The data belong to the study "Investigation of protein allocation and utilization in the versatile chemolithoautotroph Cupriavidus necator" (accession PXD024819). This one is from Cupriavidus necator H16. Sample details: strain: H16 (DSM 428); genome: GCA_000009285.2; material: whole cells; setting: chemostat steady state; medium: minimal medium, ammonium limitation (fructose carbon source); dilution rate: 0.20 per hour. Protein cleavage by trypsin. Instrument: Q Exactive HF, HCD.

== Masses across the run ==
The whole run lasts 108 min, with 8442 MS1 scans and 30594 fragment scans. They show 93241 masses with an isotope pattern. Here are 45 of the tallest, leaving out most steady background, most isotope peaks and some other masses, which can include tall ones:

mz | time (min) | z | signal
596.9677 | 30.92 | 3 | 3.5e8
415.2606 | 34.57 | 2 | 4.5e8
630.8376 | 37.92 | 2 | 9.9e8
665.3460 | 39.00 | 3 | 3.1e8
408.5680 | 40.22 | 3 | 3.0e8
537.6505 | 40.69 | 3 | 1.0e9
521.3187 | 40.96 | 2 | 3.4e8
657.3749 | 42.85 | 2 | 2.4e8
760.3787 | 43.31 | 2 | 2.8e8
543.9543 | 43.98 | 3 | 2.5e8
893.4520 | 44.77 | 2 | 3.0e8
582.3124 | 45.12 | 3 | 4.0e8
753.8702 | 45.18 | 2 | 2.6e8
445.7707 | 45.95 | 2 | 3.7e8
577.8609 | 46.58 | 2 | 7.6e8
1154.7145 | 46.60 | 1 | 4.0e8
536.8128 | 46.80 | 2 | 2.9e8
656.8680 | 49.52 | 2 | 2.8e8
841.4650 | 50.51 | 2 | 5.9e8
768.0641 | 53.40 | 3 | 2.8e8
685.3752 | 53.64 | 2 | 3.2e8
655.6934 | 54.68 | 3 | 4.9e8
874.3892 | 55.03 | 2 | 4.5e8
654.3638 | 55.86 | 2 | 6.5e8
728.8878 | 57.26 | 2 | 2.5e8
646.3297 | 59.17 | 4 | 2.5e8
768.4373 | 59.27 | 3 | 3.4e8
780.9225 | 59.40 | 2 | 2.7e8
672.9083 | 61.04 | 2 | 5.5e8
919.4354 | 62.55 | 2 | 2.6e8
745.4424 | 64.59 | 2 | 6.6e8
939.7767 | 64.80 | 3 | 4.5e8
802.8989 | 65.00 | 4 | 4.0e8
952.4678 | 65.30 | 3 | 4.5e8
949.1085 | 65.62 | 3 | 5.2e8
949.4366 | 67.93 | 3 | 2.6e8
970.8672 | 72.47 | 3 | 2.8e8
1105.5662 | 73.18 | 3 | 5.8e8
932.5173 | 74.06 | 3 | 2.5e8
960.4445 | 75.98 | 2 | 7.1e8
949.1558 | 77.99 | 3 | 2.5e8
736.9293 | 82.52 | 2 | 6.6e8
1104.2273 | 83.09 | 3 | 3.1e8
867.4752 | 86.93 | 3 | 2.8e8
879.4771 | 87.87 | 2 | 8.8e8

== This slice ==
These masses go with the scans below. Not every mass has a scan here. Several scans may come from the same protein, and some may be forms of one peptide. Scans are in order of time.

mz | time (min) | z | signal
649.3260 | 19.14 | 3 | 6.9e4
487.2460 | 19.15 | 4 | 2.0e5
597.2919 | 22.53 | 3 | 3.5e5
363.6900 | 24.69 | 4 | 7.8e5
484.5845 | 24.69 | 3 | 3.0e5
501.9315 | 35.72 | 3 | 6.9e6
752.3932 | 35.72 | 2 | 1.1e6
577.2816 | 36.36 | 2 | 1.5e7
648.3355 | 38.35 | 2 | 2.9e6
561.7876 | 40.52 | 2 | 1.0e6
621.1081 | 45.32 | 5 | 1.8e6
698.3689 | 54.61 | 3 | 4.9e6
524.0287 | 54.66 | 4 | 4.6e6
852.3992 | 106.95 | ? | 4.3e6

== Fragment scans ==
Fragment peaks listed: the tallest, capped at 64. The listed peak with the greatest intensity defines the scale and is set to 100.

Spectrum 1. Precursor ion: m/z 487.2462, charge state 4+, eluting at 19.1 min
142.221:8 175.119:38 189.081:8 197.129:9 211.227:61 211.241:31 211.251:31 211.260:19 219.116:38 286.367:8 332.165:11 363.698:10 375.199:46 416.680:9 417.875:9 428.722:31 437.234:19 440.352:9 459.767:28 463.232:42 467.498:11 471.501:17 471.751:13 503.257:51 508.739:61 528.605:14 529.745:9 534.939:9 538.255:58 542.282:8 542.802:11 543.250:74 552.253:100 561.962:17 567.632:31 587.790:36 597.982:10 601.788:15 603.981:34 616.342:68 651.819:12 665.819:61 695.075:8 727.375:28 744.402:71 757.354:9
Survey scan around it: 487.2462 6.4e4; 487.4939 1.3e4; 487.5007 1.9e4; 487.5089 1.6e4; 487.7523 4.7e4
Candidate: RGRQDVSGC(cam)SVQLQAER
Match probability: 99%
Protein: OsmC family protein (H16_A0481, Q0KEE0)
What each peak is:
142.221 8 ?
175.119 38 y1
189.081 8 ?
197.129 9 ?
211.227 61 ?
211.241 31 ?
211.251 31 ?
211.260 19 ?
219.116 38 ?
286.367 8 ?
332.165 11 ?
363.698 10 y6-H2O^2
375.199 46 y3
416.680 9 ?
417.875 9 ?
428.722 31 b8^2
437.234 19 ?
440.352 9 ?
459.767 28 ?
463.232 42 ?
467.498 11 ?
471.501 17 ?
471.751 13 ?
503.257 51 y4
508.739 61 b9^2
528.605 14 ?
529.745 9 ?
534.939 9 ?
538.255 58 ?
542.282 8 ?
542.802 11 ?
543.250 74 b10-H2O^2
552.253 100 b10^2
561.962 17 ?
567.632 31 ?
587.790 36 ?
597.982 10 ?
601.788 15 b11^2
603.981 34 ?
616.342 68 y5
651.819 12 ?
665.819 61 b12^2
695.075 8 ?
727.375 28 y6-NH3
744.402 71 y6
757.354 9 ?

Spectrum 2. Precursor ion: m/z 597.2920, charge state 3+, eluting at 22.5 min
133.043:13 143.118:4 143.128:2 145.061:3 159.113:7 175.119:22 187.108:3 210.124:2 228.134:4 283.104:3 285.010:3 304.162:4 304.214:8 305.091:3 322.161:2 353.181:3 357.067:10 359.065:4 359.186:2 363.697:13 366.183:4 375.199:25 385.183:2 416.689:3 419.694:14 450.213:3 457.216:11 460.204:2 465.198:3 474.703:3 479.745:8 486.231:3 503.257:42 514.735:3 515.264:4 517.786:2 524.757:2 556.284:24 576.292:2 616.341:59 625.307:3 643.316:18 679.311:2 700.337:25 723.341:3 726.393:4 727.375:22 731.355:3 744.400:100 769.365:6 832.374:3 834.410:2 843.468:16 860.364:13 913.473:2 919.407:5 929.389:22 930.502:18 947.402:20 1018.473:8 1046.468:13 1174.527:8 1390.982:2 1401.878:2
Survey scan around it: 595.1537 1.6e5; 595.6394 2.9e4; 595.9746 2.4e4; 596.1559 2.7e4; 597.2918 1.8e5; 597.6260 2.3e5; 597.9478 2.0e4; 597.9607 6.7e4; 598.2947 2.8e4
Against scan 1, this peptide measures about 156.10 Da lighter. Shared peaks include scan 1's y1, y3, y4, y5 and y6.
Candidate: GRQDVSGC(cam)SVQLQAER
Match probability: 99%
Protein: OsmC family protein (H16_A0481, Q0KEE0)
What each peak is:
133.043 13 imm(C(cam))
143.118 4 ?
143.128 2 ?
145.061 3 int. SG
159.113 7 int. VS-CO
175.119 22 y1
187.108 3 int. VS
210.124 2 ?
228.134 4 int. VQ
283.104 3 ?
285.010 3 ?
304.162 4 y2
304.214 8 ?
305.091 3 int. SGC(cam)
322.161 2 b6^2
353.181 3 ?
357.067 10 ?
359.065 4 ?
359.186 2 ?
363.697 13 y6-H2O^2
366.183 4 ?
375.199 25 y3
385.183 2 ?
416.689 3 ?
419.694 14 ?
450.213 3 ?
457.216 11 b4
460.204 2 ?
465.198 3 b9-H2O^2
474.703 3 ?
479.745 8 ?
486.231 3 y4-NH3
503.257 42 y4
514.735 3 b10-H2O^2
515.264 4 ?
517.786 2 ?
524.757 2 ?
556.284 24 b5
576.292 2 ?
616.341 59 y5
625.307 3 b6-H2O
643.316 18 b6
679.311 2 ?
700.337 25 b7
723.341 3 ?
726.393 4 y6-H2O
727.375 22 y6-NH3
731.355 3 ?
744.400 100 y6
769.365 6 ?
832.374 3 a8
834.410 2 ?
843.468 16 y7
860.364 13 b8
913.473 2 y8-NH3
919.407 5 a9
929.389 22 b9-H2O
930.502 18 y8
947.402 20 b9
1018.473 8 a10
1046.468 13 b10
1174.527 8 b11
1390.982 2 ?
1401.878 2 ?

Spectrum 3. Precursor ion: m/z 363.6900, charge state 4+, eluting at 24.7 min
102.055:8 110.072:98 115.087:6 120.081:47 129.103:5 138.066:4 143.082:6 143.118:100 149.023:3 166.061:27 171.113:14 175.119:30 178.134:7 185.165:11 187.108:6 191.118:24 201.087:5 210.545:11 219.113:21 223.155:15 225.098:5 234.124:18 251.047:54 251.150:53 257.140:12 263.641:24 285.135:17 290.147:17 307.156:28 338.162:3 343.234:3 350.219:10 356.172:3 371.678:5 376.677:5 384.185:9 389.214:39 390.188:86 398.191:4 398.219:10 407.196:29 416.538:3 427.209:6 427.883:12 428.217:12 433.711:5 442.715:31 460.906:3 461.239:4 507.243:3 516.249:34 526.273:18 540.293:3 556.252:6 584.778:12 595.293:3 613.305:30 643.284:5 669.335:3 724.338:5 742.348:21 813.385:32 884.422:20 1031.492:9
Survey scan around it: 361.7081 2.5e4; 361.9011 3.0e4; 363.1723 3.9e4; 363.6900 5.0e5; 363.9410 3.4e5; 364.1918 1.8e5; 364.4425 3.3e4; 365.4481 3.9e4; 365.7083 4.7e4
Candidate: AVLHFAAESHVDR
Match probability: 99%
Protein: dTDP-glucose 4,6-dehydratase (rfbB, Q0K7N6)
What each peak is:
102.055 8 imm(E)
110.072 98 imm(H)
115.087 6 int. AA-CO
120.081 47 imm(F)
129.103 5 ?
138.066 4 ?
143.082 6 int. AA
143.118 100 a2
149.023 3 ?
166.061 27 ?
171.113 14 b2
175.119 30 y1
178.134 7 ?
185.165 11 ?
187.108 6 ?
191.118 24 int. FA-CO
201.087 5 int. AE
210.545 11 ?
219.113 21 int. FA
223.155 15 int. LH-CO
225.098 5 int. SH
234.124 18 ?
251.047 54 ?
251.150 53 int. LH
257.140 12 int. HF-CO
263.641 24 y4^2
285.135 17 int. HF
290.147 17 y2
307.156 28 y5^2
338.162 3 ?
343.234 3 ?
350.219 10 int. VLH
356.172 3 int. HFA
371.678 5 y6^2
376.677 5 ?
384.185 9 ?
389.214 39 y3
390.188 86 y10^3
398.191 4 y7-H2O^2
398.219 10 int. LHF
407.196 29 y7^2
416.538 3 ?
427.209 6 int. HFAA
427.883 12 y11^3
428.217 12 y11^3+i
433.711 5 y8-H2O^2
442.715 31 y8^2
460.906 3 y12^3
461.239 4 y12^3+i
507.243 3 y9-H2O^2
516.249 34 y9^2
526.273 18 y4
540.293 3 ?
556.252 6 ?
584.778 12 y10^2
595.293 3 y5-H2O
613.305 30 y5
643.284 5 ?
669.335 3 ?
724.338 5 y6-H2O
742.348 21 y6
813.385 32 y7
884.422 20 y8
1031.492 9 y9

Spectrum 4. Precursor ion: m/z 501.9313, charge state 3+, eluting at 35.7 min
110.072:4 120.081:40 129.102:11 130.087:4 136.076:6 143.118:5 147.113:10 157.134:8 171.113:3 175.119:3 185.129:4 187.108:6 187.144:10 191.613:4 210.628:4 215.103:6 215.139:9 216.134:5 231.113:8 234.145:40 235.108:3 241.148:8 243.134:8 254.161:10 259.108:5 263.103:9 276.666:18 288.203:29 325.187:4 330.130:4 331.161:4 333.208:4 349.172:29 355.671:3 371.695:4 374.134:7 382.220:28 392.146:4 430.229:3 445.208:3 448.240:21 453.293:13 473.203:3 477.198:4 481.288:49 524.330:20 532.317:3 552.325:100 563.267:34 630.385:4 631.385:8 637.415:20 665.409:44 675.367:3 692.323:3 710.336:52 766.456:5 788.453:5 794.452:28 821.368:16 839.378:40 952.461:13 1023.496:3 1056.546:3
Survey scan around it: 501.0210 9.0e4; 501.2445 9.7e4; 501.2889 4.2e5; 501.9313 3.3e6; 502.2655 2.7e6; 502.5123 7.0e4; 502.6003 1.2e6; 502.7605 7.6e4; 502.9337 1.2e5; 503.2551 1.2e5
Candidate: RPQVAIEFDVDSK
Match probability: 99%
Protein: MBL fold metallo-hydrolase (H16_B0067, Q0K551)
What each peak is:
110.072 4 ?
120.081 40 imm(F)
129.102 11 y1-H2O
130.087 4 y1-NH3
136.076 6 ?
143.118 5 int. VA-CO
147.113 10 y1
157.134 8 int. AI-CO
171.113 3 int. VA
175.119 3 ?
185.129 4 int. AI
187.108 6 int. DV-CO
187.144 10 ?
191.613 4 b3^2
210.628 4 ?
215.103 6 int. DV
215.139 9 int. IE-CO
216.134 5 y2-H2O
231.113 8 ?
234.145 40 y2
235.108 3 int. FD-CO
241.148 8 b4^2
243.134 8 int. IE
254.161 10 b2
259.108 5 ?
263.103 9 int. FD
276.666 18 b5^2
288.203 29 ?
325.187 4 int. PQV
330.130 4 int. DVD
331.161 4 y3-H2O
333.208 4 b6^2
349.172 29 y3
355.671 3 y6^2
371.695 4 ?
374.134 7 int. EFD-H2O
382.220 28 b3
392.146 4 int. EFD
430.229 3 y4-H2O
445.208 3 ?
448.240 21 y4
453.293 13 a4
473.203 3 ?
477.198 4 int. FDVD
481.288 49 b4
524.330 20 a5
532.317 3 ?
552.325 100 b5
563.267 34 y5
630.385 4 ?
631.385 8 ?
637.415 20 a6
665.409 44 b6
675.367 3 ?
692.323 3 y6-H2O
710.336 52 y6
766.456 5 a7
788.453 5 ?
794.452 28 b7
821.368 16 y7-H2O
839.378 40 y7
952.461 13 y8
1023.496 3 y9
1056.546 3 b9

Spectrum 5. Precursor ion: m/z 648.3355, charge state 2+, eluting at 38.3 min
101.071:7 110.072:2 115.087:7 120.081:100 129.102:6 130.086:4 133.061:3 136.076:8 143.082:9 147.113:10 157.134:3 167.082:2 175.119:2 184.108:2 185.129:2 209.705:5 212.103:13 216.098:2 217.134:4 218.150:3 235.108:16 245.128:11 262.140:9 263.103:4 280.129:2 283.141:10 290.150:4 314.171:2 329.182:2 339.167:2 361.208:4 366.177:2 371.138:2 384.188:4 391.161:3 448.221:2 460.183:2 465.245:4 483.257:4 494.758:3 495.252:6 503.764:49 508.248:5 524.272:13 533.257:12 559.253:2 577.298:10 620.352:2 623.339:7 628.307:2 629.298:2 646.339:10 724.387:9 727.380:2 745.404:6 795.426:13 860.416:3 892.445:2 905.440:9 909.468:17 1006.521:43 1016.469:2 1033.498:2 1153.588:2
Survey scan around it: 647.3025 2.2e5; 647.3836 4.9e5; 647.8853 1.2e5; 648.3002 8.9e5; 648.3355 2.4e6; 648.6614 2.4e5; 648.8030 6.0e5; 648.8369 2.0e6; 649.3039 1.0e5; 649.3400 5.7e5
Candidate: AAFPNATVYVDK
Match probability: 99%
Protein: MBL fold metallo-hydrolase (H16_B0067, Q0K551)
What each peak is:
101.071 7 ?
110.072 2 ?
115.087 7 a2
120.081 100 imm(F)
129.102 6 y1-H2O
130.086 4 y1-NH3
133.061 3 ?
136.076 8 imm(Y)
143.082 9 b2
147.113 10 y1
157.134 3 ?
167.082 2 ?
175.119 2 ?
184.108 2 int. PN-CO
185.129 2 ?
209.705 5 ?
212.103 13 int. PN
216.098 2 ?
217.134 4 int. FP-CO
218.150 3 ?
235.108 16 ?
245.128 11 int. FP
262.140 9 y2
263.103 4 ?
280.129 2 ?
283.141 10 int. PNA
290.150 4 b3
314.171 2 ?
329.182 2 ?
339.167 2 ?
361.208 4 y3
366.177 2 ?
371.138 2 ?
384.188 4 int. PNAT
391.161 3 ?
448.221 2 ?
460.183 2 ?
465.245 4 ?
483.257 4 int. PNATV
494.758 3 y9-H2O^2
495.252 6 y9-NH3^2
503.764 49 y9^2
508.248 5 ?
524.272 13 y4
533.257 12 ?
559.253 2 ?
577.298 10 y10^2
620.352 2 ?
623.339 7 y5
628.307 2 ?
629.298 2 ?
646.339 10 ?
724.387 9 y6
727.380 2 ?
745.404 6 ?
795.426 13 y7
860.416 3 ?
892.445 2 y8-NH3
905.440 9 ?
909.468 17 y8
1006.521 43 y9
1016.469 2 ?
1033.498 2 ?
1153.588 2 y10
Likely interfering peptide: DFQC(cam)VIGEEAK/2 at m/z 648.30, with 218.150 [y2], 263.103 [b2], 391.161 [b3], 533.257 [y5], 646.339 [y6], 905.440 [y8], 1033.498 [y9]

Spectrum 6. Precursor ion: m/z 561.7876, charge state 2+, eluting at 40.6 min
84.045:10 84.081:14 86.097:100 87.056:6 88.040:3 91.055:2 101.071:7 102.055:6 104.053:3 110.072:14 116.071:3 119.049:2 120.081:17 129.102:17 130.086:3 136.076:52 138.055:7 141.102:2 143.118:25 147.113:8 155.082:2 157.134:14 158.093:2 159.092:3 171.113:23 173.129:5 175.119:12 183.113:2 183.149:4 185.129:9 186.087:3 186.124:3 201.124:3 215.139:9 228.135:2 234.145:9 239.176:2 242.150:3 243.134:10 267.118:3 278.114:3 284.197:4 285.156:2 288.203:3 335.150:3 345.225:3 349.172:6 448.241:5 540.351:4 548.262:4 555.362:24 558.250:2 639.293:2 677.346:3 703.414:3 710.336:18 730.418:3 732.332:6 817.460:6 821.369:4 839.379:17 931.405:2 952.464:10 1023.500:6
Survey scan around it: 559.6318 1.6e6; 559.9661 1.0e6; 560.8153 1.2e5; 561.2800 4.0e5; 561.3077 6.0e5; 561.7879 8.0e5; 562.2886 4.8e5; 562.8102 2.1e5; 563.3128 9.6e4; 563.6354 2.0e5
Relative to scan 4, the neutral mass is about 381.21 Da lighter. The peaks in common include scan 4's y1, y2, y3, y4, y6, y7, y8 and y9. Shifted by that mass: scan 4's b5 to 171.113 (b2 here), b6 to 284.197 (b3 here).
Candidate: VAIEFDVDSK
Match probability: 99%
Protein: MBL fold metallo-hydrolase (H16_B0067, Q0K551)
What each peak is:
84.045 10 imm(E-H2O)
84.081 14 imm(K-NH3)
86.097 100 imm(L/I)
87.056 6 ?
88.040 3 imm(D)
91.055 2 ?
101.071 7 ?
102.055 6 imm(E)
104.053 3 ?
110.072 14 ?
116.071 3 ?
119.049 2 ?
120.081 17 imm(F)
129.102 17 y1-H2O
130.086 3 y1-NH3
136.076 52 ?
138.055 7 ?
141.102 2 ?
143.118 25 a2
147.113 8 y1
155.082 2 ?
157.134 14 int. AI-CO
158.093 2 ?
159.092 3 ?
171.113 23 b2
173.129 5 ?
175.119 12 ?
183.113 2 ?
183.149 4 ?
185.129 9 int. AI
186.087 3 ?
186.124 3 ?
201.124 3 ?
215.139 9 int. IE-CO
228.135 2 ?
234.145 9 y2
239.176 2 ?
242.150 3 ?
243.134 10 int. IE
267.118 3 ?
278.114 3 ?
284.197 4 b3
285.156 2 ?
288.203 3 ?
335.150 3 ?
345.225 3 ?
349.172 6 y3
448.241 5 y4
540.351 4 ?
548.262 4 ?
555.362 24 ?
558.250 2 ?
639.293 2 ?
677.346 3 ?
703.414 3 ?
710.336 18 y6
730.418 3 ?
732.332 6 ?
817.460 6 ?
821.369 4 y7-H2O
839.379 17 y7
931.405 2 ?
952.464 10 y8
1023.500 6 y9

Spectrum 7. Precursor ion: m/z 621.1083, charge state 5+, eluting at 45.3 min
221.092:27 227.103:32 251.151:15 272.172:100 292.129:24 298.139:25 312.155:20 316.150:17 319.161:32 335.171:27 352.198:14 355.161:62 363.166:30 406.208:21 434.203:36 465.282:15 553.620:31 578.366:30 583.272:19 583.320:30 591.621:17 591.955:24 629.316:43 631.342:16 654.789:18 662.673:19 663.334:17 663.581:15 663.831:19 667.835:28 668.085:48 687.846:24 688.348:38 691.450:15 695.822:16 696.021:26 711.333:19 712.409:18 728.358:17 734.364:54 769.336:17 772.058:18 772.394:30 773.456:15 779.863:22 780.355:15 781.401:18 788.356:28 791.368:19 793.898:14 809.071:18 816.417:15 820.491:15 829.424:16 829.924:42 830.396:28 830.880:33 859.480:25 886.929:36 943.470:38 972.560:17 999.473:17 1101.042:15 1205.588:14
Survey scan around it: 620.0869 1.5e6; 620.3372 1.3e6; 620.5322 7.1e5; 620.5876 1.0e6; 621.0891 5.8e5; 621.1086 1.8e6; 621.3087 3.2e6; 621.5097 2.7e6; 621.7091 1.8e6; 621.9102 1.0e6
Candidate: AAGYAPEQIDTVLLTHLHGDHAC(cam)GLAAN(deam)GK
Match probability: 85%
Also possible: another sequence or form [15%]
Protein: MBL fold metallo-hydrolase (H16_B0067, Q0K551)
What each peak is:
221.092 27 ?
227.103 32 ?
251.151 15 ?
272.172 100 ?
292.129 24 int. AGY
298.139 25 int. APE
312.155 20 ?
316.150 17 int. DTV
319.161 32 y3
335.171 27 a4
352.198 14 int. LTH
355.161 62 int. PEQ
363.166 30 b4
406.208 21 a5
434.203 36 b5
465.282 15 int. LLTH
553.620 31 ?
578.366 30 ?
583.272 19 int. PEQID
583.320 30 ?
591.621 17 y17^3
591.955 24 y17^3+i
629.316 43 y18^3
631.342 16 y7
654.789 18 y13^2
662.673 19 ?
663.334 17 ?
663.581 15 ?
663.831 19 ?
667.835 28 ?
668.085 48 ?
687.846 24 ?
688.348 38 ?
691.450 15 ?
695.822 16 ?
696.021 26 y20^3
711.333 19 y14^2
712.409 18 ?
728.358 17 ?
734.364 54 y21^3
769.336 17 ?
772.058 18 y22^3
772.394 30 y22^3+i
773.456 15 ?
779.863 22 y15^2
780.355 15 ?
781.401 18 ?
788.356 28 b8
791.368 19 y8
793.898 14 ?
809.071 18 ?
816.417 15 ?
820.491 15 ?
829.424 16 ?
829.924 42 ?
830.396 28 ?
830.880 33 ?
859.480 25 ?
886.929 36 y17^2
943.470 38 y18^2
972.560 17 ?
999.473 17 y10
1101.042 15 y21^2
1205.588 14 ?

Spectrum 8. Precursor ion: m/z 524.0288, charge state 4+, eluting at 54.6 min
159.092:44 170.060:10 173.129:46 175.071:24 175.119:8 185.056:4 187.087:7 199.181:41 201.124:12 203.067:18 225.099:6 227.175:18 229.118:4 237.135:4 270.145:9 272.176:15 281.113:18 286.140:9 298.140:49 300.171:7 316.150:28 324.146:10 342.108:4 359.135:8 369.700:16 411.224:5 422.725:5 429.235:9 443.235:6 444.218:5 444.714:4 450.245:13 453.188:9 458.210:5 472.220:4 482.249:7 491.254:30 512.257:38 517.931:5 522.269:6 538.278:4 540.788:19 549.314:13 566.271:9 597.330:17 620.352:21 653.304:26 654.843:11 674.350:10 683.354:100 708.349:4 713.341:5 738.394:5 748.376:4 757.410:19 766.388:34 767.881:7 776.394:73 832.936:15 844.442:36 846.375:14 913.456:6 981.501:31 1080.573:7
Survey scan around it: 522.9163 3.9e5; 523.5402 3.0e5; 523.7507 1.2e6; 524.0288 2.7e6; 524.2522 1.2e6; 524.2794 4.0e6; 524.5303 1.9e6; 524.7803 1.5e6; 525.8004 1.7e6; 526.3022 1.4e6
Candidate: DSLLLWGDIVHSHAVQFR
Match probability: 99%
Protein: MBL fold metallo-hydrolase (H16_B0067, Q0K551)
What each peak is:
159.092 44 imm(W)
170.060 10 ?
173.129 46 int. SL-CO
175.071 24 a2
175.119 8 y1
185.056 4 b2-H2O
187.087 7 ?
199.181 41 int. LL-CO
201.124 12 int. SL
203.067 18 b2
225.099 6 int. HS
227.175 18 int. LL
229.118 4 int. DI
237.135 4 int. VH
270.145 9 ?
272.176 15 int. LW-CO
281.113 18 ?
286.140 9 int. GDI
298.140 49 b3-H2O
300.171 7 int. LW
316.150 28 b3
324.146 10 ?
342.108 4 ?
359.135 8 int. WGD
369.700 16 ?
411.224 5 b4-H2O
422.725 5 y7^2
429.235 9 b4
443.235 6 ?
444.218 5 ?
444.714 4 ?
450.245 13 y3
453.188 9 ?
458.210 5 ?
472.220 4 int. LWGD
482.249 7 y8-H2O^2
491.254 30 y8^2
512.257 38 ?
517.931 5 y13^3
522.269 6 ?
538.278 4 ?
540.788 19 y9^2
549.314 13 y4
566.271 9 ?
597.330 17 y10^2
620.352 21 y5
653.304 26 ?
654.843 11 y11^2
674.350 10 y12-H2O^2
683.354 100 y12^2
708.349 4 ?
713.341 5 ?
738.394 5 ?
748.376 4 ?
757.410 19 y6
766.388 34 ?
767.881 7 y13-NH3^2
776.394 73 y13^2
832.936 15 y14^2
844.442 36 y7
846.375 14 ?
913.456 6 ?
981.501 31 y8
1080.573 7 y9

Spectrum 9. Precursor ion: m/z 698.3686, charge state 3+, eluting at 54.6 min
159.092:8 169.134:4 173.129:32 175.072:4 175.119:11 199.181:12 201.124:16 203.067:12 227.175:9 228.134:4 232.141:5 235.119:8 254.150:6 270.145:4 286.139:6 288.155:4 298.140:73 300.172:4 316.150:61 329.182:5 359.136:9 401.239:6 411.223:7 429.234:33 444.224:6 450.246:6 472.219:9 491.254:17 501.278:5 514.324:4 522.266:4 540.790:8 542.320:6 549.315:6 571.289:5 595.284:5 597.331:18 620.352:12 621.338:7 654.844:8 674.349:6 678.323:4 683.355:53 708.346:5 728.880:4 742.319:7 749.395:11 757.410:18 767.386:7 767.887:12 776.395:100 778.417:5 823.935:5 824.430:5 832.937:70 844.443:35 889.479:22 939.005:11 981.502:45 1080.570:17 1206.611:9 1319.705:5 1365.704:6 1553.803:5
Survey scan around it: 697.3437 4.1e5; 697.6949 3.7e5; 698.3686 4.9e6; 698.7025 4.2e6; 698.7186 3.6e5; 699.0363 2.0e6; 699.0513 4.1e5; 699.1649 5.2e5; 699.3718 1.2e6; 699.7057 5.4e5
The same neutral mass as scan 8, in a different charge state and at about the same time. The peaks in common include scan 8's y8^2, y9, y9^2, y10^2, y11^2, y12^2, y13^2 and y14^2.
Candidate: DSLLLWGDIVHSHAVQFR
Match probability: 99%
Protein: MBL fold metallo-hydrolase (H16_B0067, Q0K551)
What each peak is:
159.092 8 imm(W)
169.134 4 ?
173.129 32 ?
175.072 4 a2
175.119 11 y1
199.181 12 int. LL-CO
201.124 16 ?
203.067 12 b2
227.175 9 int. LL
228.134 4 int. VQ
232.141 5 ?
235.119 8 ?
254.150 6 ?
270.145 4 ?
286.139 6 int. GDI
288.155 4 a3
298.140 73 b3-H2O
300.172 4 int. LW
316.150 61 b3
329.182 5 ?
359.136 9 int. WGD
401.239 6 a4
411.223 7 b4-H2O
429.234 33 b4
444.224 6 ?
450.246 6 y3
472.219 9 int. LWGD
491.254 17 y8^2
501.278 5 ?
514.324 4 a5
522.266 4 ?
540.790 8 y9^2
542.320 6 b5
549.315 6 y4
571.289 5 ?
595.284 5 ?
597.331 18 y10^2
620.352 12 y5
621.338 7 ?
654.844 8 y11^2
674.349 6 y12-H2O^2
678.323 4 ?
683.355 53 y12^2
708.346 5 ?
728.880 4 ?
742.319 7 ?
749.395 11 ?
757.410 18 y6
767.386 7 y13-H2O^2
767.887 12 y13-NH3^2
776.395 100 y13^2
778.417 5 ?
823.935 5 y14-H2O^2
824.430 5 y14-NH3^2
832.937 70 y14^2
844.443 35 y7
889.479 22 y15^2
939.005 11 ?
981.502 45 y8
1080.570 17 y9
1206.611 9 ?
1319.705 5 ?
1365.704 6 y12
1553.803 5 ?
Likely interfering peptide: TVQVIPHITNEIQAFVER/3 at m/z 698.72, with 201.124 [b2], 329.182 [b3], 621.338 [y5], 749.395 [y6], 1206.611 [y10], 1319.705 [y11], 1553.803 [y13]

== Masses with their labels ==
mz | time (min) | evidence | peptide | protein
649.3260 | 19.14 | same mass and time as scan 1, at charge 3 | RGRQDVSGC(cam)SVQLQAER | OsmC family protein (Q0KEE0)
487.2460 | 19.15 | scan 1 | RGRQDVSGC(cam)SVQLQAER | OsmC family protein (Q0KEE0)
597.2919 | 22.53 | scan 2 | GRQDVSGC(cam)SVQLQAER | OsmC family protein (Q0KEE0)
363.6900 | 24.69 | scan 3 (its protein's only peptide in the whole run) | AVLHFAAESHVDR | rfbB (rests on one peptide)
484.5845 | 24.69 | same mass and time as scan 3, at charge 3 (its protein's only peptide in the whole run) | AVLHFAAESHVDR | rfbB (rests on one peptide)
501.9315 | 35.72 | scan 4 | RPQVAIEFDVDSK | MBL fold metallo-hydrolase (Q0K551)
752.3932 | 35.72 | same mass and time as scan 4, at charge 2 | RPQVAIEFDVDSK | MBL fold metallo-hydrolase (Q0K551)
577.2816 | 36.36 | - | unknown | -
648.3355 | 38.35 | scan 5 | AAFPNATVYVDK | MBL fold metallo-hydrolase (Q0K551)
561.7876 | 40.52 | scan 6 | VAIEFDVDSK | MBL fold metallo-hydrolase (Q0K551)
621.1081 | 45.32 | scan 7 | AAGYAPEQIDTVLLTHLHGDHAC(cam)GLAAN(deam)GK | MBL fold metallo-hydrolase (Q0K551)
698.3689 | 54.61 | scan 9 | DSLLLWGDIVHSHAVQFR | MBL fold metallo-hydrolase (Q0K551)
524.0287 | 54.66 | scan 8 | DSLLLWGDIVHSHAVQFR | MBL fold metallo-hydrolase (Q0K551)
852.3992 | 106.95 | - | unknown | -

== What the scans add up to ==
- Scans 1 and 2: 2 peptides of OsmC family protein (H16_A0481, Q0KEE0). These scans cover residues 64-80 of its 140 residues.
- Scans 4, 5, 6, 7, 8 and 9: 5 peptides of MBL fold metallo-hydrolase (H16_B0067, Q0K551). These scans cover residues 147-188 and 264-294 of its 348 residues.